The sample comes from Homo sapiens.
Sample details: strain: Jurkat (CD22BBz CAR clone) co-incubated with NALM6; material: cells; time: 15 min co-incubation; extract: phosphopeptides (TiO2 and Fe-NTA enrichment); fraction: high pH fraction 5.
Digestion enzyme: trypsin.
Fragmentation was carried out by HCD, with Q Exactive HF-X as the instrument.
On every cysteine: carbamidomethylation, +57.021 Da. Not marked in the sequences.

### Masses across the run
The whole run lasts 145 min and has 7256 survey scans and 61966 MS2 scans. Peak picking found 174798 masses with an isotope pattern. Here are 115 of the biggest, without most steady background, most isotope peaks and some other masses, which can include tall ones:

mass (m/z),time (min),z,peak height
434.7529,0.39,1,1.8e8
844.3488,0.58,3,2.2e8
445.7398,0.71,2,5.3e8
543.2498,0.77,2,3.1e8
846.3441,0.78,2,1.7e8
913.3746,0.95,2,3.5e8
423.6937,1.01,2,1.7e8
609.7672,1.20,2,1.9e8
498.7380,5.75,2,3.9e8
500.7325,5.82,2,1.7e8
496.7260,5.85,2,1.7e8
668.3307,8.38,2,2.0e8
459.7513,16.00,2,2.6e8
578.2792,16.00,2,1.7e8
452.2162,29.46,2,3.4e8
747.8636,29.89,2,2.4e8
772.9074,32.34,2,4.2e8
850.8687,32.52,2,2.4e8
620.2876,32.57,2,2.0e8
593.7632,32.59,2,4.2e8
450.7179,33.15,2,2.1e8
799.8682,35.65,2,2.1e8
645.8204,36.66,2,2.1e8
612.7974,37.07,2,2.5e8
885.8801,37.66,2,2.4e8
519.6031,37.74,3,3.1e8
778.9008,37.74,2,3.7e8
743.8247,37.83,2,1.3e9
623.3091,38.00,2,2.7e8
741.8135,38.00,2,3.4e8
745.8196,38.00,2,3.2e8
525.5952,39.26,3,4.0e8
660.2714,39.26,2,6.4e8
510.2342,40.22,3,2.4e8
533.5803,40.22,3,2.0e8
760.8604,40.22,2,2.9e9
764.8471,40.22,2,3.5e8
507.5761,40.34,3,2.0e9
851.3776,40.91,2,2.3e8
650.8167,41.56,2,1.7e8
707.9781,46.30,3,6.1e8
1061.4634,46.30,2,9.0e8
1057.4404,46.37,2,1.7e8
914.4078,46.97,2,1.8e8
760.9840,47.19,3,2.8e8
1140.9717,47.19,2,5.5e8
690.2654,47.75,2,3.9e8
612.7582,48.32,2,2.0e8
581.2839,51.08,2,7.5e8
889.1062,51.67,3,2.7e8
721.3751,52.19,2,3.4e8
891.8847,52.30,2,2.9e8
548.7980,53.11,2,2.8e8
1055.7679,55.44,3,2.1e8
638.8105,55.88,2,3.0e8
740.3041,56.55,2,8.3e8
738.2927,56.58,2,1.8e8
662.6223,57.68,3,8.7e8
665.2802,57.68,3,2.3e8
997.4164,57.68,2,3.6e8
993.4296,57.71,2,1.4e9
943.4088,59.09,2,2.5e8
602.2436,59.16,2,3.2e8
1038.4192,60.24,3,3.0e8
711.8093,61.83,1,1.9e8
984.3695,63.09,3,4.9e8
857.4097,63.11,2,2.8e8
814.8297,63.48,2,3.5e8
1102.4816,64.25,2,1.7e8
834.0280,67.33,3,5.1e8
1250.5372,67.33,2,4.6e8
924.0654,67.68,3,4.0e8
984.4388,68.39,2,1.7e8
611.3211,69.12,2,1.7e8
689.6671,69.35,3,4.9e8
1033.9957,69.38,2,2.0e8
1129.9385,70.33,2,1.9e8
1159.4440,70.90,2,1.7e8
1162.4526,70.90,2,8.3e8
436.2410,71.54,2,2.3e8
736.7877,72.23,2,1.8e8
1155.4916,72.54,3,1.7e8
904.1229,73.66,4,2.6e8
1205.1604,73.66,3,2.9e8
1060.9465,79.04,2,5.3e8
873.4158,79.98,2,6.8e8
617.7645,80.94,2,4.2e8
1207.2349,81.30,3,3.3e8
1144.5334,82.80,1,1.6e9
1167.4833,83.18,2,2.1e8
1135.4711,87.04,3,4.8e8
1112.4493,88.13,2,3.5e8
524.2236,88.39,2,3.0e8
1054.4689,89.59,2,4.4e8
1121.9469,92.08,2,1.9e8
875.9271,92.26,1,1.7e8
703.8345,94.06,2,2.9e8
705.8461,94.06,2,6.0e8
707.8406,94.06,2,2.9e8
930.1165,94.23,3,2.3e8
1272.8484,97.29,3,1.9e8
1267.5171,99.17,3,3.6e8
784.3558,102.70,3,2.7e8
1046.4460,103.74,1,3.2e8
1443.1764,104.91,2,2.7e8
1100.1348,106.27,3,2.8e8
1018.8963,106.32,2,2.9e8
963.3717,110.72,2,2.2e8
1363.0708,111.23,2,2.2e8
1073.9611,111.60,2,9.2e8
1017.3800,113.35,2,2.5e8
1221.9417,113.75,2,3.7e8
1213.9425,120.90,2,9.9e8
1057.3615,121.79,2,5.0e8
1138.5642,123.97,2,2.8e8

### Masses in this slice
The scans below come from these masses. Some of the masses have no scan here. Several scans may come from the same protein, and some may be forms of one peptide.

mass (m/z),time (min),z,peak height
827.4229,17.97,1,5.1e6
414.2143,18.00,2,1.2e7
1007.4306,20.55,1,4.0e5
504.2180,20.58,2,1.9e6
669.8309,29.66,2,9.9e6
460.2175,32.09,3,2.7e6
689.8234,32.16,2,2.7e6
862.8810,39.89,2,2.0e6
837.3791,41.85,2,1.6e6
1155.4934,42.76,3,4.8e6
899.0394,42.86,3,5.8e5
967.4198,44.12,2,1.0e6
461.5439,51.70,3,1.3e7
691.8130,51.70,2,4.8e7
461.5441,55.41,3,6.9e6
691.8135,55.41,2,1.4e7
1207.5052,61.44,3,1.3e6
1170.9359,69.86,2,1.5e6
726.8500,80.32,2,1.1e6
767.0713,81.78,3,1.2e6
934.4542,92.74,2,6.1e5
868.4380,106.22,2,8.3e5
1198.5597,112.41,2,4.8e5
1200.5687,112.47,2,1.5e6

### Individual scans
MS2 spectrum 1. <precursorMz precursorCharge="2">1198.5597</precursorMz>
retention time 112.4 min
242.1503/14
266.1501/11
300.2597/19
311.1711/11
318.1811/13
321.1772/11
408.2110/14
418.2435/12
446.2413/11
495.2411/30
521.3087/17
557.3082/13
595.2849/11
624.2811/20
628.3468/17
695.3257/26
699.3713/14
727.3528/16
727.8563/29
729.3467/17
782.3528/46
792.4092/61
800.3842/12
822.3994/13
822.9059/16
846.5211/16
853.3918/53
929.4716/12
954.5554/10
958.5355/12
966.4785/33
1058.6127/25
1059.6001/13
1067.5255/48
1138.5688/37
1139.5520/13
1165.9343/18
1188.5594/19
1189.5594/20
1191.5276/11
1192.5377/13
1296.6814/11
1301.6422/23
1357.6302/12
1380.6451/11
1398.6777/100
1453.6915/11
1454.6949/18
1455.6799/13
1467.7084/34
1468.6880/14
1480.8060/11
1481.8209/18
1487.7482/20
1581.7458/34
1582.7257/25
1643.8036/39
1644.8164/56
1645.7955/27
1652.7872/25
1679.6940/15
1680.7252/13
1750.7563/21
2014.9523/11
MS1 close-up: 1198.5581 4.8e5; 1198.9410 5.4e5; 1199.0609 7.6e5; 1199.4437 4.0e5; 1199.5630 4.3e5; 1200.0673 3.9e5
Peak annotations: y3 +SSK (321.1772); y4 +S (408.2110); y5 +S (495.2411); y6 +E (624.2811); y7 +A (695.3257); y8 +S (782.3528); y9 +A (853.3918); y10 +L (966.4785); y11 +T (1067.5255); y12 +A (1138.5688); y13 +Y (1301.6422); y14 +P (1398.6777); y17 +ANS(ph) (1750.7563); b3 +GFL (318.1811); b5 +GA (446.2413); y15-H3PO4 (1467.7084); y16-H3PO4 (1581.7458); y17-H3PO4 (1652.7872); b7-H2O (628.3468); a5 (418.2435); p-H2O++ (1189.5594); int(LGA) (242.1503)
Candidates:
1) GFLGASLANS(ph)PYATLASAESSSSK, 99%
Protein: Zinc finger BED domain-containing protein 4 (ZBED4, O75132)

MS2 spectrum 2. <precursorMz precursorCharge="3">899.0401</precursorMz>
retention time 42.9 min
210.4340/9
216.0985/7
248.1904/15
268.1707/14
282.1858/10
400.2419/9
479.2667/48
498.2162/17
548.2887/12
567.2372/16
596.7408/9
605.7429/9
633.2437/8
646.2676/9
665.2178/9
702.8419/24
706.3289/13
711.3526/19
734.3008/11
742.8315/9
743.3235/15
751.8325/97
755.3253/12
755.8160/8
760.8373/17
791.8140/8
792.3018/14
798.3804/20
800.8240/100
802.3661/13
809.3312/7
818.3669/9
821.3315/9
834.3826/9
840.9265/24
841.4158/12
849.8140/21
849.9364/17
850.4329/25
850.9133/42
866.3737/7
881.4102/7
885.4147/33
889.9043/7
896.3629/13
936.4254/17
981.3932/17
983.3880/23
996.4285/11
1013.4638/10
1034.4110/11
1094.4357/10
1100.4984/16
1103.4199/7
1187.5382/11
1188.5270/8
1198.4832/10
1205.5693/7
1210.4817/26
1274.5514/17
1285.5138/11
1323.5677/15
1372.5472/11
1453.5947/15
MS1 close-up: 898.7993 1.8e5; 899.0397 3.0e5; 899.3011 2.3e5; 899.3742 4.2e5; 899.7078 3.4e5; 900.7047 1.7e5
Peak annotations: y4 (479.2667); y5 +S(ph) (646.2676); y6 +Y (809.3312); y7 +S (896.3629); y8 +S (983.3880); y10 +SQ (1198.4832); y11 +S (1285.5138); y12 +S (1372.5472); y13++ +L (743.3235); b5 (633.2437); b6 +T (734.3008); b7 +S (821.3315); b12 (1210.4817); b12++ (605.7429); b13 +L (1323.5677); y5-H3PO4 (548.2887); y6-H3PO4 (711.3526); y6-NH3 (792.3018); y7-H3PO4 (798.3804); y8-H3PO4 (885.4147); y9-H3PO4 (1013.4638); y9-NH3 (1094.4357); y10-H3PO4 (1100.4984); y11-H3PO4 (1187.5382); b12-H2O++ (596.7408); p-H3PO4+++ (866.3737); int(TGG) (216.0985)
Candidates:
1) SNM(ox)HFTSSSTGGLSSSQSSYS(ph)PSNR(+6), 98%
Protein: E3 ubiquitin-protein ligase KCMF1 (KCMF1, Q9P0J7)

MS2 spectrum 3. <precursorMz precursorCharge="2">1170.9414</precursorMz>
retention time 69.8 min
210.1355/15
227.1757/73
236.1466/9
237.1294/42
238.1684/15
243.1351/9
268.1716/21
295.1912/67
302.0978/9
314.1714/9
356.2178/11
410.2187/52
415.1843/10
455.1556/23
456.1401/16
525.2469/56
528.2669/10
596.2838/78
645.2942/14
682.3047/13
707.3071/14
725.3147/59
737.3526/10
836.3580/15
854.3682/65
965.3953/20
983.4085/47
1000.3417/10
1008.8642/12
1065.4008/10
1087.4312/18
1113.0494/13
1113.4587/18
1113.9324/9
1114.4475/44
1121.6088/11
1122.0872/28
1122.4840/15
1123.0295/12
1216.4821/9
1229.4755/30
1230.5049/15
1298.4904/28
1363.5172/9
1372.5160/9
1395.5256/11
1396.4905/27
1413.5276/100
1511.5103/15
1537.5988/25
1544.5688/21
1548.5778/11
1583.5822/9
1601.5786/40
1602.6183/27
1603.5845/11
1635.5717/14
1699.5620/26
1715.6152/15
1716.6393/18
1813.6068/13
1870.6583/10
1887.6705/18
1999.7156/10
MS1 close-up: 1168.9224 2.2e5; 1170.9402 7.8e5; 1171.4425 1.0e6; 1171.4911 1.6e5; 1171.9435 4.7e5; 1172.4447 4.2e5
Peak annotations: y2 +SK(+4) (238.1684); y3 +G (295.1912); y4 +D (410.2187); y5 +D (525.2469); y6 +A (596.2838); y8 +EE (854.3682); y9 +E (983.4085); y10 +M (1114.4475); y11 +D (1229.4755); y13 +DS(ph) (1511.5103); y15 +GM (1699.5620); y16 +N (1813.6068); b2 +IL (227.1757); b3 +E (356.2178); b5 +GD (528.2669); y7-H2O (707.3071); y8-H2O (836.3580); y9-H2O (965.3953); y12-H3PO4 (1298.4904); y13-H3PO4 (1413.5276); y14-H3PO4 (1544.5688); y15-H3PO4 (1601.5786); y16-H3PO4 (1715.6152); y18-H3PO4 (1887.6705); y19-H3PO4++ (1008.8642); y20-H3PO4++ (1065.4008); b7-NH3 (682.3047); int(LE) (243.1351); int(EGD) (302.0978); int(LEGD) (415.1843)
Candidates:
1) ILEGDNGMDS(ph)DMEEEADDGSK(+4), 99%
Protein: Caspase activity and apoptosis inhibitor 1 (CAAP1, Q9H8G2)

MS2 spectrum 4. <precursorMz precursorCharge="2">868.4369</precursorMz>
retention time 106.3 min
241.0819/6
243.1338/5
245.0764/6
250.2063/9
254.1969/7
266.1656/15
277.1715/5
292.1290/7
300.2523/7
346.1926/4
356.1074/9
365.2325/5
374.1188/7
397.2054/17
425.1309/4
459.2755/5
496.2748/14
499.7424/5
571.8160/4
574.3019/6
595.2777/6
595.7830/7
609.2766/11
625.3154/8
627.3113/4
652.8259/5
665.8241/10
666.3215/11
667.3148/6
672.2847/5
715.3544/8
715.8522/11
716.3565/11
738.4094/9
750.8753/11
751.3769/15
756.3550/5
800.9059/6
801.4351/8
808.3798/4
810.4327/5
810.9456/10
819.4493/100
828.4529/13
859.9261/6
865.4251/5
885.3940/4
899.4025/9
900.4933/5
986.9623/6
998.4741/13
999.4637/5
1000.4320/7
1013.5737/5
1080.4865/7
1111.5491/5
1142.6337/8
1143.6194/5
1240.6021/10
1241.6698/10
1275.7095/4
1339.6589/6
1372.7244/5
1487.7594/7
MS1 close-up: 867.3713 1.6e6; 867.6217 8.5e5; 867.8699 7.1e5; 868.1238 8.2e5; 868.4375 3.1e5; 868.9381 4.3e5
Peak annotations: y2 +DK(+4) (266.1656); y3 +M (397.2054); y4 +V (496.2748); y5 +E (625.3154); y6 +L (738.4094); b2 +R(+6)N (277.1715); b5 +S(ph)LD (672.2847); b7 +QV (899.4025); b8 +V (998.4741); b8++ (499.7424); b9 +L (1111.5491); b10 +E (1240.6021); b11 +V (1339.6589); b3-H3PO4 (346.1926); b4-H3PO4 (459.2755); b5-H3PO4 (574.3019); b7-H3PO4 (801.4351); b8-H3PO4 (900.4933); b9-H3PO4 (1013.5737); b10-H3PO4 (1142.6337); b10-H3PO4++ (571.8160); b12-H3PO4 (1372.7244); b13-H3PO4 (1487.7594); p-H3PO4++ (819.4493); p-NH3++ (859.9261); int(LE) (243.1338)
Candidates:
1) R(+6)NS(ph)LDQVVLEVMDK(+4), 99%
Protein: Protein TESPA1 (TESPA1, A2RU30)

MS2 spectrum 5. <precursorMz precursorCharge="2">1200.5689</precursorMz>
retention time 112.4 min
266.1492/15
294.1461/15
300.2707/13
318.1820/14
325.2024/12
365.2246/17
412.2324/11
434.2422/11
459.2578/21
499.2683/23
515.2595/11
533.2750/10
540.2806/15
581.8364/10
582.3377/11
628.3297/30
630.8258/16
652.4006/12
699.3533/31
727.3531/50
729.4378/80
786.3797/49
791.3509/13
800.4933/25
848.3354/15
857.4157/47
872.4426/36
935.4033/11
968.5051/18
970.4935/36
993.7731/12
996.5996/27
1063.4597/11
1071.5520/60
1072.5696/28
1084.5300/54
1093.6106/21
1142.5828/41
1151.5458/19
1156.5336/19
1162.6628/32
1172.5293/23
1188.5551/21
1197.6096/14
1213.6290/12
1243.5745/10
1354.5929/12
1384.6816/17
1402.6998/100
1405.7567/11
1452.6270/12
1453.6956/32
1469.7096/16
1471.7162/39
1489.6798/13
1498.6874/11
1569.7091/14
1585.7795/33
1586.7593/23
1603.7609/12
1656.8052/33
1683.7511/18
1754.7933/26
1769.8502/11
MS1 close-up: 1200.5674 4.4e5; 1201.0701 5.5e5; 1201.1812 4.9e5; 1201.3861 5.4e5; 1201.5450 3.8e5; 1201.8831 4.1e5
Compared with scan 1, this peptide measures about 4.02 Da heavier. Shared peaks include that scan's b3. Moved by the same mass: scan 1's y3 to 325.2024, y4 to 412.2324, y5 to 499.2683, y7 to 699.3533, y8 to 786.3797.
Peak annotations: y3 +SSK(+4) (325.2024); y4 +S (412.2324); y5 +S (499.2683); y7 +AE (699.3533); y8 +S (786.3797); y9 +A (857.4157); y10 +L (970.4935); y11 +T (1071.5520); y12 +A (1142.5828); y14 +PY (1402.6998); y15 +S(ph) (1569.7091); y16 +N (1683.7511); y17 +A (1754.7933); b3 +GFL (318.1820); b6 +GAS (533.2750); y14-H2O (1384.6816); y15-H3PO4 (1471.7162); y16-H3PO4 (1585.7795); y17-H3PO4 (1656.8052); b6-H2O (515.2595)
Candidates:
1) GFLGASLANS(ph)PYATLASAESSSSK(+4), 99%
Protein: Zinc finger BED domain-containing protein 4 (ZBED4, O75132)

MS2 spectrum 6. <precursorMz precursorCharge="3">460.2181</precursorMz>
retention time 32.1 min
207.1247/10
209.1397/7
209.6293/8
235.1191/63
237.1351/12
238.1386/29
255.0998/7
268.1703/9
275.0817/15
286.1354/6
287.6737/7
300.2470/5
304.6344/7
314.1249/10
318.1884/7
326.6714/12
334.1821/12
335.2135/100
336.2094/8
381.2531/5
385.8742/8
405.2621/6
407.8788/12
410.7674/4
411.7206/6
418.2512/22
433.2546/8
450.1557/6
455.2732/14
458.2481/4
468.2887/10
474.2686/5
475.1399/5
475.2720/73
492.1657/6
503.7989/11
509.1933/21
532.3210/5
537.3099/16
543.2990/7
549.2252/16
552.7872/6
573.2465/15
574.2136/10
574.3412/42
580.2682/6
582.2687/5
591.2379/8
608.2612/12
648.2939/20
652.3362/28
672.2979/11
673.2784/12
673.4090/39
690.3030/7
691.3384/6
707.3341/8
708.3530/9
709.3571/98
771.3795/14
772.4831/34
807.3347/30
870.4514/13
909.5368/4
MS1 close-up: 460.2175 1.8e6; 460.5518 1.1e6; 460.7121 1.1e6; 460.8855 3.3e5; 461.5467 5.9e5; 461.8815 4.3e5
Peak annotations: y3 +PGR(+6) (335.2135); y5 +GT(ph) (573.2465); y7 +VV (771.3795); y8 +V (870.4514); y10++ +PH (552.7872); b2 +NC (275.0817); b4 +PH (509.1933); b4++ (255.0998); b5 +V (608.2612); b5++ (304.6344); b6 +V (707.3341); y3-NH3 (318.1884); y4-H3PO4 (418.2512); y4-H3PO4++ (209.6293); y5-H3PO4 (475.2720); y5-H3PO4++ (238.1386); y6-H3PO4 (574.3412); y6-H3PO4++ (287.6737); y7-H3PO4 (673.4090); y8-H3PO4 (772.4831); y9-H3PO4 (909.5368); y9-H3PO4++ (455.2732); y10-H3PO4++ (503.7989); b4-NH3 (492.1657); b5-NH3 (591.2379); b6-NH3 (690.3030); a5 (580.2682); int(PH-CO) (207.1247); int(HV-CO) (209.1397); int(PH) (235.1191); int(HV) (237.1351); int(PHVV) (433.2546); int(PHVVV) (532.3210)
Candidates:
1) NCPHVVVGT(ph)PGR(+6), 99%
Protein: ATP-dependent RNA helicase DDX39A (DDX39A, O00148)

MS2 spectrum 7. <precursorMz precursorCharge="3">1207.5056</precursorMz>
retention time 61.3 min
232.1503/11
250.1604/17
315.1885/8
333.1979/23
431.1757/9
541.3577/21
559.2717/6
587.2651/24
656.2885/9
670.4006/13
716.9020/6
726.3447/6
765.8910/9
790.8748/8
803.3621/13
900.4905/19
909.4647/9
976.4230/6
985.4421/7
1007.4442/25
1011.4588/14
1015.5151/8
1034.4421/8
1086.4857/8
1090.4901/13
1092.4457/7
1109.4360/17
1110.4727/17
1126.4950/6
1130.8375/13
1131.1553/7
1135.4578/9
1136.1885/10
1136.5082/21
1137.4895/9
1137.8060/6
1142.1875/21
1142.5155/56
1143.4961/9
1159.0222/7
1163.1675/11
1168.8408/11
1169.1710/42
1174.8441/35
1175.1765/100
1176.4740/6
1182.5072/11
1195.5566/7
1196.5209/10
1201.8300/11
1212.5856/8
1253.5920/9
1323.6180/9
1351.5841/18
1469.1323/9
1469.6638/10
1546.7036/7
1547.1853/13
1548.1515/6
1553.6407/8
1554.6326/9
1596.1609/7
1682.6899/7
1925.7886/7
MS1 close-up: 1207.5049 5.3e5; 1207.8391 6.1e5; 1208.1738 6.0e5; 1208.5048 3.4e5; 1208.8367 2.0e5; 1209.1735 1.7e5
Peak annotations: y5 (541.3577); y6 +E (670.4006); y8 +TE (900.4905); y9 +D (1015.5151); y10 +S(ph) (1182.5072); y17++ (1034.4421); y19++ +SD (1135.4578); b3 +R(+6)S(ph)T (431.1757); b5 +GV (587.2651); b8 +SFW (1007.4442); b11 +TQD (1351.5841); b13 +SD (1553.6407); b14 +E (1682.6899); b16 +NE (1925.7886); y11-H3PO4 (1212.5856); y17-H3PO4++ (985.4421); y19-H3PO4++ (1086.4857); y27-H3PO4++ (1546.7036); b2-H3PO4 (232.1503); b3-H3PO4 (333.1979); b6-H2O (656.2885); b7-H2O (803.3621); b8-H3PO4 (909.4647); b9-H2O (1090.4901); b11-H3PO4 (1253.5920); a5 (559.2717); p-H3PO4+++ (1174.8441); p-NH3+++ (1201.8300); p-H3PO4+++ isotope (1175.1765); b13 isotope (1554.6326)
Candidates:
1) R(+6)S(ph)TGVSFWTQDSDENEQEQQS(ph)DTEEGSNK(+4)K(+4), 60%
2) R(+6)ST(ph)GVSFWTQDSDENEQEQQS(ph)DTEEGSNK(+4)K(+4), 30%
Protein: Protein phosphatase 1 regulatory subunit 12A (PPP1R12A, O14974)

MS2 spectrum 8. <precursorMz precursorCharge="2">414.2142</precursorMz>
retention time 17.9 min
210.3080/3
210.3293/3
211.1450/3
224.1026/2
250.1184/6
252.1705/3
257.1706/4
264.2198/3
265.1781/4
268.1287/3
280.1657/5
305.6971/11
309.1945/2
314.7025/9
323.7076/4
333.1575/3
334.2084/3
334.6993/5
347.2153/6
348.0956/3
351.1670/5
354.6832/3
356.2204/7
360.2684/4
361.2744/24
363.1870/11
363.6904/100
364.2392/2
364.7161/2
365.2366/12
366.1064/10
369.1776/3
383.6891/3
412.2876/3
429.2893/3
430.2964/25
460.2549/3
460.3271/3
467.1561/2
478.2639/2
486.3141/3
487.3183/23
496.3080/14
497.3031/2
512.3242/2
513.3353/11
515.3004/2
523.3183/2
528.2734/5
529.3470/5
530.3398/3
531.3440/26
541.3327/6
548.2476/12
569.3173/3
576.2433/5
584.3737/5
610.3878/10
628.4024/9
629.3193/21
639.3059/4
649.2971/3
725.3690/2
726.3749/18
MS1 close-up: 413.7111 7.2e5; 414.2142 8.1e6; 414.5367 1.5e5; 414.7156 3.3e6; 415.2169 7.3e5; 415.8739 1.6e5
Peak annotations: y2 +IK(+4) (264.2198); y3 +P (361.2744); y4 +S(ph) (528.2734); y5 +T (629.3193); y6 +P (726.3749); y6++ (363.6904); b4 (467.1561); y4-H3PO4 (430.2964); y5-H3PO4 (531.3440); y6-H3PO4 (628.4024); y6-H3PO4++ (314.7025); y6-H2O++ (354.6832); b4-H3PO4 (369.1776); int(PI) (211.1450); int(PTS(ph)-H2O) (348.0956); int(PTS(ph)) (366.1064); int(PTS(ph)PI) (576.2433)
Candidates:
1) TPTS(ph)PIK(+4), 90%
2) TPTS(ph)PLK(+4), 5%
Protein: Protein phosphatase 1 regulatory subunit 12A (PPP1R12A, O14974) (or a close relative)

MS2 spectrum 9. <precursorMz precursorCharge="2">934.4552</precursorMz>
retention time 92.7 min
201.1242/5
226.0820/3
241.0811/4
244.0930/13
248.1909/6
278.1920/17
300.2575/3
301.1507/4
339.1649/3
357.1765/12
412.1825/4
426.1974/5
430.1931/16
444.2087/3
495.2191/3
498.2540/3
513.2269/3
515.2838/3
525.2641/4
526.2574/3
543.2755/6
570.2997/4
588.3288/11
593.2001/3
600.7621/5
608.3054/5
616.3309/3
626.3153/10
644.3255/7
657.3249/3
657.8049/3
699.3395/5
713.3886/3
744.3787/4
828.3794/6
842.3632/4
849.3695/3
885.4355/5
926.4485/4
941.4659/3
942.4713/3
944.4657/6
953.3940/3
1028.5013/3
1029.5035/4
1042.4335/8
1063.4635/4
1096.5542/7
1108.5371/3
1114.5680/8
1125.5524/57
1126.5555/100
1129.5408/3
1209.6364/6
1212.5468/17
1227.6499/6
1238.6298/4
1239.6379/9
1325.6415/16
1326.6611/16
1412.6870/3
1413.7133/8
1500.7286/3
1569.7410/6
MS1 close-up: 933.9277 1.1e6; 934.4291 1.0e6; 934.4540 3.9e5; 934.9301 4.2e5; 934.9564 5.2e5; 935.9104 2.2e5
Peak annotations: y2 +PK(+4) (248.1909); y5 +PNE (588.3288); y7 +SS(ph) (842.3632); y9 +AE (1042.4335); y11 +GL (1212.5468); y12 +L (1325.6415); b3 +SVN (301.1507); b4 +E (430.1931); b5 +I (543.2755); b7 +LG (713.3886); y7-H3PO4 (744.3787); y8-H2O (953.3940); y9-H3PO4 (944.4657); y11-H3PO4 (1114.5680); y12-H3PO4 (1227.6499); b4-H2O (412.1825); b5-H2O (525.2641); b5-NH3 (526.2574); b11-NH3 (1096.5542); a5 (515.2838); int(NEI-H2O) (339.1649); int(NEI) (357.1765)
Candidates:
1) SVNEILGLAESS(ph)PNEPK(+4), 75%
2) SVNEILGLAES(ph)SPNEPK(+4), 20%
Protein: Caspase activity and apoptosis inhibitor 1 (CAAP1, Q9H8G2)

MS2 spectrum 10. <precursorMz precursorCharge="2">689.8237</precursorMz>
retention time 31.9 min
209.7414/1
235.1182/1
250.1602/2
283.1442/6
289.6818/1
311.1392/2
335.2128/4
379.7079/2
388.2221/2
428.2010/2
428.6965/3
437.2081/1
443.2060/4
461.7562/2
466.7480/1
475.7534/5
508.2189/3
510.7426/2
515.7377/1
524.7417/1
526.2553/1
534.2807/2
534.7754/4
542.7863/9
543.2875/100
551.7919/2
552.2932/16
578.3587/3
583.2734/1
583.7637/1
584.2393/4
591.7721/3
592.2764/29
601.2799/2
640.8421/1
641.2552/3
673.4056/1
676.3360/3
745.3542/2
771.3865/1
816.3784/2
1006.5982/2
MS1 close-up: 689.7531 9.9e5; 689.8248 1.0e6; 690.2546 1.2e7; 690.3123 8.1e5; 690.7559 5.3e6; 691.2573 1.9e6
Peak annotations: y3 +PGR(+6) (335.2128); y7 (771.3865); y7-H3PO4 (673.4056); y10-H3PO4 (1006.5982); p-H3PO4++ (640.8421)
Candidates:
1) NCPHVVVGT(ph)PGR(+6), 55%
Protein: ATP-dependent RNA helicase DDX39A (DDX39A, O00148), if the peptide is right

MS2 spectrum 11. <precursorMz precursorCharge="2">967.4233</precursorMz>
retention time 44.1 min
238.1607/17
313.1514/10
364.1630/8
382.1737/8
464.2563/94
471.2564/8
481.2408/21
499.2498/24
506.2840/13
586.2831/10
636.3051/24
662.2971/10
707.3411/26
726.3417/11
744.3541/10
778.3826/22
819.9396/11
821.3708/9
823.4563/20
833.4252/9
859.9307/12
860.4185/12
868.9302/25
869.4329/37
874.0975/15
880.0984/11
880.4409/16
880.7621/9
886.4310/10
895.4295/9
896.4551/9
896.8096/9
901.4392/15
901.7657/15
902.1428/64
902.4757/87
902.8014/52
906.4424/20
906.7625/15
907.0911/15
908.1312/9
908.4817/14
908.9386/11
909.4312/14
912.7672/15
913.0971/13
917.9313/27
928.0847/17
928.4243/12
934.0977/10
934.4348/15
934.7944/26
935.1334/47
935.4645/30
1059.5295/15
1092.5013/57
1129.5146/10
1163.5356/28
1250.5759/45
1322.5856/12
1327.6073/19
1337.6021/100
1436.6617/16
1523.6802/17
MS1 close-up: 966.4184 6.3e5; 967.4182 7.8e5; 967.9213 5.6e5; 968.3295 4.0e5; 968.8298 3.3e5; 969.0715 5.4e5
Peak annotations: y2 +GR(+6) (238.1607); y4 +PE (464.2563); y6 +GD (636.3051); y7 +A (707.3411); y8 +A (778.3826); y9 +Q (906.4424); y11 +GE (1092.5013); y12 +A (1163.5356); y13 +S (1250.5759); y14 +S (1337.6021); y15 +V (1436.6617); b4-H3PO4 (313.1514); b6-H3PO4 (499.2498); b7-H3PO4 (586.2831); b9-H3PO4 (744.3541); b13-H3PO4 (1129.5146)
Candidates:
1) AS(ph)ATSVSSAGEQAAGDPEGR(+6), 50%
2) ASAT(ph)SVSSAGEQAAGDPEGR(+6), 25%
3) ASATS(ph)VSSAGEQAAGDPEGR(+6), 15%
Protein: Pantothenate kinase 2, mitochondrial (PANK2, Q9BZ23)

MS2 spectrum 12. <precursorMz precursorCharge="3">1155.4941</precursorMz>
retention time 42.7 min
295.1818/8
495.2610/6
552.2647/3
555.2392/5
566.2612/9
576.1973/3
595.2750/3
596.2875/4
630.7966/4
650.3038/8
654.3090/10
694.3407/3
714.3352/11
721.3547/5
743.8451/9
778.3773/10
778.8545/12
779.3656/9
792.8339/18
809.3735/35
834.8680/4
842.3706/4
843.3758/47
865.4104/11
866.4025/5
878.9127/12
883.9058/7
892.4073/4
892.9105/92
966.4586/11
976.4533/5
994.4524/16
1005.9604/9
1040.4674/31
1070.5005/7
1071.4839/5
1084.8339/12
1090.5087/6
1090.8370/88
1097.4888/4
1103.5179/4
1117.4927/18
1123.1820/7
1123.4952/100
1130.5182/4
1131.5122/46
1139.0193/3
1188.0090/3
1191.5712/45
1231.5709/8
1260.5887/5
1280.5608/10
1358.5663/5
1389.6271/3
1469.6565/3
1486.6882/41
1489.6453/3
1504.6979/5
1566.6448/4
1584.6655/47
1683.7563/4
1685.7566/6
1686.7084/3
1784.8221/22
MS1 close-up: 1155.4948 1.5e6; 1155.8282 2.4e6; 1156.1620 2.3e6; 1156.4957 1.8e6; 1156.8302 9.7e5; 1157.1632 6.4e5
Peak annotations: nothing assigned
Candidates: unassigned

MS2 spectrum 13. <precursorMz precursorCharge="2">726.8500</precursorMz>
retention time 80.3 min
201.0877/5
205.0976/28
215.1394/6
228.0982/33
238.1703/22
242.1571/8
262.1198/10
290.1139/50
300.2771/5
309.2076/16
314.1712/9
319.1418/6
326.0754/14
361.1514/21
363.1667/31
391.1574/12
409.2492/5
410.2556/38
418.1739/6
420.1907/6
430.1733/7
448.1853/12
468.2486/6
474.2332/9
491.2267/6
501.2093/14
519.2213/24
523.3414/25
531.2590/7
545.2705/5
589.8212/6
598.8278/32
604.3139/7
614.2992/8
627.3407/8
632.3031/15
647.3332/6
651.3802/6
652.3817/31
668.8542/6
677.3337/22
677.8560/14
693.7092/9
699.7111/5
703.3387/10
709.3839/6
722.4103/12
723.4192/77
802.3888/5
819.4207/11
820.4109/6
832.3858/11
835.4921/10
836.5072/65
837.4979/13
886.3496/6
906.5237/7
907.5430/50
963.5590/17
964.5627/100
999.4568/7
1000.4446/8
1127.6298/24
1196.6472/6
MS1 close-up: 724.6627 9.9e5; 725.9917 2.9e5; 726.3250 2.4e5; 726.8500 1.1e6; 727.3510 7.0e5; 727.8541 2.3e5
Peak annotations: y2 +SK(+4) (238.1703); y3 +A (309.2076); y4 +T (410.2556); y5 +I (523.3414); y6 +E (652.3817); y7 +A (723.4192); y8 +L (836.5072); y9 +A (907.5430); y10 +G (964.5627); y11 +Y (1127.6298); b3 +TGS(ph) (326.0754); y12-H3PO4 (1196.6472); y12-H3PO4++ (598.8278); y13-H3PO4++ (627.3407); b3-H3PO4 (228.0982); b4-H3PO4 (391.1574); b5-H3PO4 (448.1853); b6-H3PO4 (519.2213); b7-H3PO4 (632.3031); b8-H3PO4 (703.3387); b9-H3PO4 (832.3858); p-H3PO4++ (677.8560); int(AE) (201.0877); int(IT) (215.1394); int(LAE) (314.1712)
Candidates:
1) TGS(ph)YGALAEITASK(+4), 98%
Protein: Protein phosphatase 1 regulatory subunit 12A (PPP1R12A, O14974)

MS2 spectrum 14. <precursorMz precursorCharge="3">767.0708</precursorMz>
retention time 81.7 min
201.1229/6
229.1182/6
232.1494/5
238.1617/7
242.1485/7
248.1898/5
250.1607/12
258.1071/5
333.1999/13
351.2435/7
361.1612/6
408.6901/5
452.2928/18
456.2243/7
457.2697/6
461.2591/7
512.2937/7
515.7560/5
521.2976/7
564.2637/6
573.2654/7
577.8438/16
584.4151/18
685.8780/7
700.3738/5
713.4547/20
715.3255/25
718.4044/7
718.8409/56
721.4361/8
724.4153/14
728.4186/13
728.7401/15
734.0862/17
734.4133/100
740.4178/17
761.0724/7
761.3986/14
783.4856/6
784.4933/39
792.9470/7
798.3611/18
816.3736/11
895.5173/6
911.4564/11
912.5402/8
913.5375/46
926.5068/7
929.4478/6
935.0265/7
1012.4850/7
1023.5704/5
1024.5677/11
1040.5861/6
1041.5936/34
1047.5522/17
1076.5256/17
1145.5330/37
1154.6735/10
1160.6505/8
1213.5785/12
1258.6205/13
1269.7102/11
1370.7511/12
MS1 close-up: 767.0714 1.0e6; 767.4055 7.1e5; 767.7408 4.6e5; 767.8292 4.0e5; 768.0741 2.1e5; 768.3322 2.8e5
Peak annotations: y2 +GR(+6) (238.1617); y3 +I (351.2435); y4 +T (452.2928); y5 +K(+4) (584.4151); y6 +E (713.4547); y7 +A (784.4933); y8 +E (913.5375); y8++ (457.2697); y9 +Q (1041.5936); y9++ (521.2976); y10 +L (1154.6735); y10++ (577.8438); y11 +D (1269.7102); y12 +T (1370.7511); y12++ (685.8780); y14++ +TL (792.9470); y17++ +QGV (935.0265); b2 +R(+6)S (250.1607); b6 (715.3255); b7 +T (816.3736); b7++ (408.6901); b8 +L (929.4478); b9++ +T (515.7560); b10 +D (1145.5330); b10++ (573.2654); b11 +L (1258.6205); y8-H2O (895.5173); y9-H2O (1023.5704); y9-NH3 (1024.5677); y9-H2O++ (512.2937); y17-NH3++ (926.5068); b2-H2O (232.1494); b3-H3PO4 (333.1999); b4-H3PO4 (461.2591); b7-H3PO4 (718.4044); b7-H2O (798.3611); b8-H2O (911.4564); b8-H2O++ (456.2243); b9-H2O (1012.4850); b10-H3PO4 (1047.5522); b10-H2O++ (564.2637); b11-H3PO4 (1160.6505); p-H3PO4+++ (734.4133); p-H2O+++ (761.0724); p-NH3+++ (761.3986); int(VT) (201.1229); int(DL) (229.1182); int(LQ) (242.1485); int(QE) (258.1071)
Candidates:
1) R(+6)ST(ph)QGVTLTDLQEAEK(+4)TIGR(+6), 70%
2) R(+6)S(ph)TQGVTLTDLQEAEK(+4)TIGR(+6), 30%
Protein: Protein phosphatase 1 regulatory subunit 12A (PPP1R12A, O14974)

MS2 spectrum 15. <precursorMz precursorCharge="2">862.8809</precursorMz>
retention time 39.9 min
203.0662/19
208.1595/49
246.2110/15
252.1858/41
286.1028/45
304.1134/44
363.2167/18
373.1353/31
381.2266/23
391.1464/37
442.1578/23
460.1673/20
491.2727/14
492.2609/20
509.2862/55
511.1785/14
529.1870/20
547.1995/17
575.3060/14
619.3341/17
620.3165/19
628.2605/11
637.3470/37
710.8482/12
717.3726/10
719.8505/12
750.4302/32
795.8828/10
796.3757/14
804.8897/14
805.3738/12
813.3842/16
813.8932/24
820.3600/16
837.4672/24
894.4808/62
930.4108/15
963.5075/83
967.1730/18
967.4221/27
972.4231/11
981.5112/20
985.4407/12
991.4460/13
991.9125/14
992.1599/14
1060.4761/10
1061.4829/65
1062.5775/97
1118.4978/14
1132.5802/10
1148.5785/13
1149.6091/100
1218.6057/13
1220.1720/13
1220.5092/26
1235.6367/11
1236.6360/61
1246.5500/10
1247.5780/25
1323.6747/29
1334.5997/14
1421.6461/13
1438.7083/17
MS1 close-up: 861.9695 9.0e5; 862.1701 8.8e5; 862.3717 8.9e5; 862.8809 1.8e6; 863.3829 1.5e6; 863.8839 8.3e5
Peak annotations: y2 +TK(+4) (252.1858); y3 +E (381.2266); y4 +Q (509.2862); y5 +Q (637.3470); y6 +L (750.4302); y7 +S (837.4672); y8 +G (894.4808); y9 +S(ph) (1061.4829); y11 +SV (1247.5780); y12 +S (1334.5997); y13 +S (1421.6461); b3 +STD (304.1134); b4 +S (391.1464); y3-H2O (363.2167); y4-H2O (491.2727); y4-NH3 (492.2609); y5-H2O (619.3341); y5-NH3 (620.3165); y9-H3PO4 (963.5075); y10-H3PO4 (1062.5775); y11-H3PO4 (1149.6091); y11-H3PO4++ (575.3060); y12-H3PO4 (1236.6360); y13-H3PO4 (1323.6747); y14-H3PO4 (1438.7083); y14-H3PO4++ (719.8505); b3-H2O (286.1028); b4-H2O (373.1353); b5-H2O (460.1673); b6-H2O (547.1995); b12-H3PO4 (1118.4978); b13-H3PO4 (1246.5500); p-H3PO4++ (813.8932); int(DS) (203.0662)
Candidates:
1) STDSSSVS(ph)GSLQQETK(+4), 98%
Protein: Caspase activity and apoptosis inhibitor 1 (CAAP1, Q9H8G2)

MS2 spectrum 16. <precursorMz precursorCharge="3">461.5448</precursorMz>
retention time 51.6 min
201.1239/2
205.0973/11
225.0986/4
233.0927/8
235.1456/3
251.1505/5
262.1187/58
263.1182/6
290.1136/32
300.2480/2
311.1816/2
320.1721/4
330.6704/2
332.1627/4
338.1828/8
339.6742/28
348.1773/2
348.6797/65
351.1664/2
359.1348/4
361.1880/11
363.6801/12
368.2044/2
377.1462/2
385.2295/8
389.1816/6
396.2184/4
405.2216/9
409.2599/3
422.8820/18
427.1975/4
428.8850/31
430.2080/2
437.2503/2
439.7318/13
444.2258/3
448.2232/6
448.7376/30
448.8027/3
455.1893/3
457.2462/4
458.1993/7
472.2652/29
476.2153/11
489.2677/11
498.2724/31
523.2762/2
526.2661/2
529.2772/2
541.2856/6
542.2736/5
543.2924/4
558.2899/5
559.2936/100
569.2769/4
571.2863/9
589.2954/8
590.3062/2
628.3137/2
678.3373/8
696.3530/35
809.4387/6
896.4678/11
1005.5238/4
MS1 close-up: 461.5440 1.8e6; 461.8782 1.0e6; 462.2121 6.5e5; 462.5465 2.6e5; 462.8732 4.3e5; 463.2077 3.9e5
Peak annotations: y3 +GFR(+6) (385.2295); y4 +S (472.2652); y5 +S (559.2936); y6 +H (696.3530); y6++ (348.6797); y7 +I (809.4387); y7++ (405.2216); y8 +S (896.4678); y8++ (448.7376); y9++ +V (498.2724); y2-NH3 (311.1816); y3-NH3 (368.2044); y5-H2O (541.2856); y6-H2O (678.3373); y6-H2O++ (339.6742); y7-H2O++ (396.2184); y8-H2O++ (439.7318); y9-H2O++ (489.2677); y10-NH3++ (571.2863); b3-H3PO4 (290.1136); b4-H3PO4 (389.1816); b5-H3PO4 (476.2153); b6-H3PO4 (589.2954); b7-H3PO4++ (363.6801); p-H3PO4+++ (428.8850); int(SI) (201.1239); int(GF) (205.0973); int(HS) (225.0986); int(IH) (251.1505); int(SIH-H2O) (320.1721); int(SIH) (338.1828); int(VSIH) (437.2503)
Candidates:
1) GS(ph)YVSIHSSGFR(+6), 99%
Protein: ATP-dependent RNA helicase DDX39A (DDX39A, O00148) (or a close relative)

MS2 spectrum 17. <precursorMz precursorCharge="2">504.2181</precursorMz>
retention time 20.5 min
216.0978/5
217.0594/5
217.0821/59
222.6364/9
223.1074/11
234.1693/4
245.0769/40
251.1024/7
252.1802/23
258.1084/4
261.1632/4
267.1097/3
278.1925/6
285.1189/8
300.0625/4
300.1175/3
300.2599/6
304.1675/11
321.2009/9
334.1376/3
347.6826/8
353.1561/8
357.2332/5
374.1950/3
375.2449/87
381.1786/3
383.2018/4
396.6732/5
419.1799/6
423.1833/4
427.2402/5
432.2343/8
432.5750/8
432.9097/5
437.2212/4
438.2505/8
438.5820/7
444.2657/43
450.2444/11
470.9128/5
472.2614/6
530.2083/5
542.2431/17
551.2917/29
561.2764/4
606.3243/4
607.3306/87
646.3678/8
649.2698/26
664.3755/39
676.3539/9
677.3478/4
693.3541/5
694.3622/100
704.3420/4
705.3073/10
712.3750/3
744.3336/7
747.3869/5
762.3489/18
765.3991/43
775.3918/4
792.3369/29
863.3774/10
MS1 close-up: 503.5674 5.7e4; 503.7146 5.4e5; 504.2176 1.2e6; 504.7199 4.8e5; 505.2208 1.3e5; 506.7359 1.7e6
Peak annotations: y2 +PR(+6) (278.1925); y3 +P (375.2449); y4 +S(ph) (542.2431); y5 +Y (705.3073); y5++ (353.1561); y6 +S (792.3369); y6++ (396.6732); y7 +A (863.3774); b3 +GSA (216.0978); y2-NH3 (261.1632); y3-H2O (357.2332); y4-H3PO4 (444.2657); y4-H3PO4++ (222.6364); y5-H3PO4 (607.3306); y5-H3PO4++ (304.1675); y6-H3PO4 (694.3622); y6-H3PO4++ (347.6826); y7-H3PO4 (765.3991); y7-H3PO4++ (383.2018); y7-H2O++ (423.1833); b4-H2O (285.1189); int(SY-CO) (223.1074); int(SY) (251.1024)
Candidates:
1) GSASYS(ph)PPR(+6), 99%
Protein: Protein POLR1D, isoform 2 (POLR1D, P0DPB5)

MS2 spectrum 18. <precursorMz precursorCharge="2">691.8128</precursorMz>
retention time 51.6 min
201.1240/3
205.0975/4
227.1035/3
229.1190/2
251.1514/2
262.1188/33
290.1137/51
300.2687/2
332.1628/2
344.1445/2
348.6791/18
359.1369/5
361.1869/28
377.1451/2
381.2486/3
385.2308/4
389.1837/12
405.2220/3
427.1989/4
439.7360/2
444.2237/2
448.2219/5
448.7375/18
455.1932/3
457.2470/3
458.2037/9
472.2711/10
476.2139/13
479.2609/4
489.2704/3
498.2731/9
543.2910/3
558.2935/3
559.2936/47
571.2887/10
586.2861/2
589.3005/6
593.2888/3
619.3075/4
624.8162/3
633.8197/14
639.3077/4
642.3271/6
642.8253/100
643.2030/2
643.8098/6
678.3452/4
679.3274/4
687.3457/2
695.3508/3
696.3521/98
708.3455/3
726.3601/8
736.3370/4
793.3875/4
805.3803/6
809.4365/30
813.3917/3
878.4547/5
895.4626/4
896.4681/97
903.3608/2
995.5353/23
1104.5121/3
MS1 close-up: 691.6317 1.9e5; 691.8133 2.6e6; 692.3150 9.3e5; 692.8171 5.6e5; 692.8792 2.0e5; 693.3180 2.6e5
The same neutral mass as scan 16, in a different charge state and at about the same time. Recurring here: scan 16's y5, y6, y6++, y7, y7++, y8, y8++ and y9++.
Peak annotations: y3 +GFR(+6) (385.2308); y5 +SS (559.2936); y6 +H (696.3521); y6++ (348.6791); y7 +I (809.4365); y7++ (405.2220); y8 +S (896.4681); y8++ (448.7375); y9 +V (995.5353); y9++ (498.2731); y6-H2O (678.3452); y6-NH3 (679.3274); y8-H2O (878.4547); y8-H2O++ (439.7360); y9-H2O++ (489.2704); y10-NH3++ (571.2887); b3-H3PO4 (290.1137); b4-H3PO4 (389.1837); b5-H3PO4 (476.2139); b6-H3PO4 (589.3005); b7-H3PO4 (726.3601); b8-H3PO4 (813.3917); b11-H3PO4 (1104.5121); p-H3PO4++ (642.8253); int(SI) (201.1240); int(GF) (205.0975); int(IH) (251.1514)
Candidates:
1) GS(ph)YVSIHSSGFR(+6), 99%
Protein: ATP-dependent RNA helicase DDX39A (DDX39A, O00148) (or a close relative)

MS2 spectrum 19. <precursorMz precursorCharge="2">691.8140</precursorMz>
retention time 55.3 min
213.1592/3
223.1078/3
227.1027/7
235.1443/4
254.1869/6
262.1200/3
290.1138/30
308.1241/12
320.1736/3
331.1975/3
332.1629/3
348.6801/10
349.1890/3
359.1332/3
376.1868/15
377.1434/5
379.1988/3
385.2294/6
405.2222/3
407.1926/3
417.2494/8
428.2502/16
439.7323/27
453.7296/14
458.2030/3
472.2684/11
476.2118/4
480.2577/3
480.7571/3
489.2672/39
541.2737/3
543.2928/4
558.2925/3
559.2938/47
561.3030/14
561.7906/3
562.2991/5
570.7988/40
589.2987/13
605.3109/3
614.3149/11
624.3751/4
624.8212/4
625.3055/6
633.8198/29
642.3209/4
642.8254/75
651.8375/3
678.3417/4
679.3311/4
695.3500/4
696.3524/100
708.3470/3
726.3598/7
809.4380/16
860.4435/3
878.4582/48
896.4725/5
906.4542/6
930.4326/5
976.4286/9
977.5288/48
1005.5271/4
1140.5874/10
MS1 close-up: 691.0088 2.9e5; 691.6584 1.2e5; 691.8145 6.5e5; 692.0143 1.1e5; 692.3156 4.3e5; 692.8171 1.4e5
Same neutral mass as scan 16, in a different charge state, but 4 min later. A modification may sit on another residue here, which would move the fragments between the two sites. The peaks in common include scan 16's y3, y5, y6, y6++, y7 and y7++.
Peak annotations: y3 +GFR(+6) (385.2294); y5 +SS (559.2938); y6 +H (696.3524); y6++ (348.6801); y7 +I (809.4380); y7++ (405.2222); y8 +S(ph) (976.4286); b3 +GSY (308.1241); b4 +V (407.1926); y6-H2O (678.3417); y6-NH3 (679.3311); y8-H3PO4 (878.4582); y8-H3PO4++ (439.7323); y9-H3PO4 (977.5288); y9-H3PO4++ (489.2672); y10-H3PO4 (1140.5874); y10-H3PO4++ (570.7988); y11-H3PO4++ (614.3149); b3-H2O (290.1138); b5-H3PO4 (476.2118); b6-H3PO4 (589.2987); b7-H3PO4 (726.3598); a4 (379.1988); p-H3PO4++ (642.8254)
Candidates:
1) GSYVS(ph)IHSSGFR(+6), 99%
Protein: ATP-dependent RNA helicase DDX39A (DDX39A, O00148) (or a close relative)

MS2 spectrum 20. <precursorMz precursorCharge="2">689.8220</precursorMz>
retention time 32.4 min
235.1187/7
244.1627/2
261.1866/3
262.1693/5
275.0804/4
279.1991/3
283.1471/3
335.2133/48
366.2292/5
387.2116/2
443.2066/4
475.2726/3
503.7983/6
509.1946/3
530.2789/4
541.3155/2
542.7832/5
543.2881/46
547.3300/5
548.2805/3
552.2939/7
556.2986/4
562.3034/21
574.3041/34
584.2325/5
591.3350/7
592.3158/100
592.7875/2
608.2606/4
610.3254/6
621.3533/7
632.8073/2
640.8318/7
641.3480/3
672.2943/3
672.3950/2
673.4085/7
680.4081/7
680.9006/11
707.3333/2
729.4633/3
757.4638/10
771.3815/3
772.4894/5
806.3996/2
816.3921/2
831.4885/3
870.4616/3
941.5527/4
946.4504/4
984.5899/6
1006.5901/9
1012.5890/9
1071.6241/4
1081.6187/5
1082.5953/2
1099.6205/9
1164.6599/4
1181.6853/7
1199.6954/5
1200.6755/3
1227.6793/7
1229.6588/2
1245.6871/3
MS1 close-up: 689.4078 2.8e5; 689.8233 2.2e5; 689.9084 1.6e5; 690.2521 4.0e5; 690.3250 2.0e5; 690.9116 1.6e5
The same neutral mass as scan 6, at another charge and at about the same time. Shared peaks include scan 6's b2, b4, b5, b6, y3, y7 and y8.
Peak annotations: y3 +PGR(+6) (335.2133); y7 (771.3815); y8 +V (870.4616); y11++ +CPH (632.8073); b2 +NC (275.0804); b4 +PH (509.1946); b5 +V (608.2606); b6 +V (707.3333); b7 +V (806.3996); y5-H3PO4 (475.2726); y7-H3PO4 (673.4085); y8-H3PO4 (772.4894); y10-H3PO4 (1006.5901); y10-H3PO4++ (503.7983); b9-H3PO4 (946.4504); p-H3PO4++ (640.8318)
Candidates:
1) NCPHVVVGT(ph)PGR(+6), 99%
Protein: ATP-dependent RNA helicase DDX39A (DDX39A, O00148)

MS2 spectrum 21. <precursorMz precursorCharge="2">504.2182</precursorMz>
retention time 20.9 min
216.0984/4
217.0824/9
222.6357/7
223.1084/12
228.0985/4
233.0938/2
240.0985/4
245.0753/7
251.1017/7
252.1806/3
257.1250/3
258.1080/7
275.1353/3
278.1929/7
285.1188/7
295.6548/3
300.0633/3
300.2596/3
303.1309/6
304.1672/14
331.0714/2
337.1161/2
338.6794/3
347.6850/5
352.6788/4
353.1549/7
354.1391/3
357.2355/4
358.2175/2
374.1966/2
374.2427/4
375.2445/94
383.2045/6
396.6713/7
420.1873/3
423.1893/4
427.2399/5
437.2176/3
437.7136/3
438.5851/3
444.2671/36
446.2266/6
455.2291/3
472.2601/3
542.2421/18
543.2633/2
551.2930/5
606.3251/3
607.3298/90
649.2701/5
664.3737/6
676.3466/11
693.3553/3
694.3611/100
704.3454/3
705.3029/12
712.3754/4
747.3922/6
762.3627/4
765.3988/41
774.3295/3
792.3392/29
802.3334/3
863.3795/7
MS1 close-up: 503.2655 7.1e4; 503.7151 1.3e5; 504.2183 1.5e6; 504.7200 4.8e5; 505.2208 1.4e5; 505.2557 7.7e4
Same precursor as scan 17 and at about the same time. The peaks in common include scan 17's y2, y3, y4, y5, y5++, y6, y6++ and y7.
Peak annotations: y2 +PR(+6) (278.1929); y3 +P (375.2445); y4 +S(ph) (542.2421); y5 +Y (705.3029); y5++ (353.1549); y6 +S (792.3392); y6++ (396.6713); y7 +A (863.3795); b3 +GSA (216.0984); b4 +S (303.1309); y3-H2O (357.2355); y3-NH3 (358.2175); y4-H3PO4 (444.2671); y4-H3PO4++ (222.6357); y5-H3PO4 (607.3298); y5-H3PO4++ (304.1672); y6-H3PO4 (694.3611); y6-H2O (774.3295); y6-H3PO4++ (347.6850); y7-H3PO4 (765.3988); y7-H3PO4++ (383.2045); y7-H2O++ (423.1893); b4-H2O (285.1188); a4 (275.1353); p-H3PO4++ (455.2291); int(SY-CO) (223.1084); int(SY-H2O) (233.0938); int(SY) (251.1017); int(YS(ph)) (331.0714)
Candidates:
1) GSASYS(ph)PPR(+6), 99%
Protein: Protein POLR1D, isoform 2 (POLR1D, P0DPB5)

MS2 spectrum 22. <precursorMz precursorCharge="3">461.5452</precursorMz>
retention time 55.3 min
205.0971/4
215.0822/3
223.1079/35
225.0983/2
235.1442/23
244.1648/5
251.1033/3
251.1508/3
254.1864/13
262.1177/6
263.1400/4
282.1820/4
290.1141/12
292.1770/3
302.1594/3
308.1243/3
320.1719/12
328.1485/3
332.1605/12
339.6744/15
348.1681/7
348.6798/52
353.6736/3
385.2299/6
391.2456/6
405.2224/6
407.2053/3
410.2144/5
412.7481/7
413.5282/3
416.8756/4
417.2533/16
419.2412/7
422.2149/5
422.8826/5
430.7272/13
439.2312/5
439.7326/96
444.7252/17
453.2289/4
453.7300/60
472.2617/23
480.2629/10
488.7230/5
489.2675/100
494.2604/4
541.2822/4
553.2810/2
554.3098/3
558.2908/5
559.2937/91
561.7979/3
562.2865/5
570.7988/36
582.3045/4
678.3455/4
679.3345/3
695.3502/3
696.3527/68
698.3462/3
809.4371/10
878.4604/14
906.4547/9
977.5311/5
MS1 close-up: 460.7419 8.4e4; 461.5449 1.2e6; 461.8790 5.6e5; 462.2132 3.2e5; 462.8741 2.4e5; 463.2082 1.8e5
The same neutral mass as scan 19, in a different charge state and at about the same time. Shared peaks include scan 19's b3, y3, y5, y6, y6++, y7 and y7++.
Peak annotations: y3 +GFR(+6) (385.2299); y4 +S (472.2617); y5 +S (559.2937); y6 +H (696.3527); y6++ (348.6798); y7 +I (809.4371); y7++ (405.2224); y8++ +S(ph) (488.7230); y10+++ +YV (413.5282); b3 +GSY (308.1243); y5-H2O (541.2822); y6-H2O (678.3455); y6-H2O++ (339.6744); y8-H3PO4 (878.4604); y8-H3PO4++ (439.7326); y9-H3PO4 (977.5311); y9-H3PO4++ (489.2675); y10-H3PO4++ (570.7988); b3-H2O (290.1141); int(GF) (205.0971); int(SY-CO) (223.1079); int(HS) (225.0983); int(YV-CO) (235.1442); int(SY) (251.1033); int(IH) (251.1508); int(YV) (263.1400)
Candidates:
1) GSYVS(ph)IHSSGFR(+6), 99%
Protein: ATP-dependent RNA helicase DDX39A (DDX39A, O00148) (or a close relative)

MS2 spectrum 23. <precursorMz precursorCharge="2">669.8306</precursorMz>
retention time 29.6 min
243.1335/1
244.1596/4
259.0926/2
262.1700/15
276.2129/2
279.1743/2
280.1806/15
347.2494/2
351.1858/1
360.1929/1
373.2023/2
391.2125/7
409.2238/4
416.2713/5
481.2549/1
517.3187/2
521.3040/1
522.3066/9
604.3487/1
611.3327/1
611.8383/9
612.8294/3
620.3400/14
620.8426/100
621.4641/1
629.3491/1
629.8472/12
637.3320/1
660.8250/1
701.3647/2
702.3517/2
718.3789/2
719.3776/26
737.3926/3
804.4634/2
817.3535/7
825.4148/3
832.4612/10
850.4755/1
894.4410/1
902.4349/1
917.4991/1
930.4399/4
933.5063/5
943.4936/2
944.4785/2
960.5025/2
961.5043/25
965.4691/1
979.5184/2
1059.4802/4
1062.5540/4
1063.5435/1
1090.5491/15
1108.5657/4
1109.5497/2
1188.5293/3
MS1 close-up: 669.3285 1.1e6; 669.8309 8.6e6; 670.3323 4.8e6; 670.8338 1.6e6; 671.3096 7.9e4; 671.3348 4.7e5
Peak annotations: y2 +EK(+4) (280.1806); y3 +E (409.2238); y4 +I (522.3066); y5 +D (637.3320); y7 +TS (825.4148); b2 +R(+6)L (276.2129); b3 +A (347.2494); b7 (817.3535); b8 +I (930.4399); b9 +E (1059.4802); b10 +E (1188.5293); y2-H2O (262.1700); y3-H2O (391.2125); y8-H3PO4 (894.4410); y9-H3PO4 (965.4691); b4-H3PO4 (416.2713); b5-H3PO4 (517.3187); b6-H3PO4 (604.3487); b7-H3PO4 (719.3776); b7-H3PO4++ (360.1929); b8-H3PO4 (832.4612); b9-H3PO4 (961.5043); b9-H3PO4++ (481.2549); b10-H3PO4 (1090.5491); p-H3PO4++ (620.8426); p-H2O++ (660.8250); int(IE) (243.1335); int(EE) (259.0926)
Candidates:
1) R(+6)LAS(ph)TSDIEEK(+4), 95%
Protein: Protein phosphatase 1 regulatory subunit 12A (PPP1R12A, O14974)

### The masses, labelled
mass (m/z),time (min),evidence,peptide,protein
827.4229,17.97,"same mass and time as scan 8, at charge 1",TPTS(ph)PIK(+4),PPP1R12A (or a close relative)
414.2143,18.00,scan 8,TPTS(ph)PIK(+4),PPP1R12A (or a close relative)
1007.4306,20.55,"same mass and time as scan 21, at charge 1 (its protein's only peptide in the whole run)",GSASYS(ph)PPR(+6),POLR1D (rests on one peptide)
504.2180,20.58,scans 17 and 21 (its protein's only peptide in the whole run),GSASYS(ph)PPR(+6),POLR1D (rests on one peptide)
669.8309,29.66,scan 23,R(+6)LAS(ph)TSDIEEK(+4),PPP1R12A
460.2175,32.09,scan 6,NCPHVVVGT(ph)PGR(+6),DDX39A
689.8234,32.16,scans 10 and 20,NCPHVVVGT(ph)PGR(+6),DDX39A
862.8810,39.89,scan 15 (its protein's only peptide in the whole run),STDSSSVS(ph)GSLQQETK(+4),CAAP1 (rests on one peptide)
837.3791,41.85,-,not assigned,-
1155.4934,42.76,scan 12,not assigned,-
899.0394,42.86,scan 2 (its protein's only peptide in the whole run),SNM(ox)HFTSSSTGGLSSSQSSYS(ph)PSNR(+6),KCMF1 (rests on one peptide)
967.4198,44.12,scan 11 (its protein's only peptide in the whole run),AS(ph)ATSVSSAGEQAAGDPEGR(+6) (site uncertain),PANK2 (rests on one peptide)
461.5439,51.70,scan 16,GS(ph)YVSIHSSGFR(+6),DDX39A (or a close relative)
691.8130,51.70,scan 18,GS(ph)YVSIHSSGFR(+6),DDX39A (or a close relative)
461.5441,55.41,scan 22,GSYVS(ph)IHSSGFR(+6),DDX39A (or a close relative)
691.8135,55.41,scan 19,GSYVS(ph)IHSSGFR(+6),DDX39A (or a close relative)
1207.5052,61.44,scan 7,R(+6)S(ph)TGVSFWTQDSDENEQEQQS(ph)DTEEGSNK(+4)K(+4) (site uncertain),PPP1R12A
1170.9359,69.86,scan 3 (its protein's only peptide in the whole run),ILEGDNGMDS(ph)DMEEEADDGSK(+4),CAAP1 (rests on one peptide)
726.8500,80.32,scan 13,TGS(ph)YGALAEITASK(+4),PPP1R12A
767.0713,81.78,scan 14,R(+6)ST(ph)QGVTLTDLQEAEK(+4)TIGR(+6) (site uncertain),PPP1R12A
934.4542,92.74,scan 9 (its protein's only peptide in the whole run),SVNEILGLAESS(ph)PNEPK(+4) (site uncertain),CAAP1 (rests on one peptide)
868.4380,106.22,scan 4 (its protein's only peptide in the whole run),R(+6)NS(ph)LDQVVLEVMDK(+4),TESPA1 (rests on one peptide)
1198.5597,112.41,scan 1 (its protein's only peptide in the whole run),GFLGASLANS(ph)PYATLASAESSSSK,ZBED4 (rests on one peptide)
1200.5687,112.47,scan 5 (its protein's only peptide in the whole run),GFLGASLANS(ph)PYATLASAESSSSK(+4),ZBED4 (rests on one peptide)

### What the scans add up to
- Scans 3, 9 and 15: 3 peptides of Caspase activity and apoptosis inhibitor 1 (CAAP1, Q9H8G2). These scans cover residues 89-104, 194-214 and 301-317 of its 361 residues.
- Scans 6, 16, 18, 19, 20 and 22: 2 peptides of ATP-dependent RNA helicase DDX39A (DDX39A, O00148). These scans cover residues 36-47 and 163-174 of its 427 residues. 1 of the peptides could also come from a close relative. Scan 10 may belong here too.
- Scans 7, 8, 13, 14 and 23: 5 peptides of Protein phosphatase 1 regulatory subunit 12A (PPP1R12A, O14974). These scans cover residues 406-412, 443-456, 504-514, 694-713 and 851-880 of its 1030 residues. 1 of the peptides could also come from a close relative.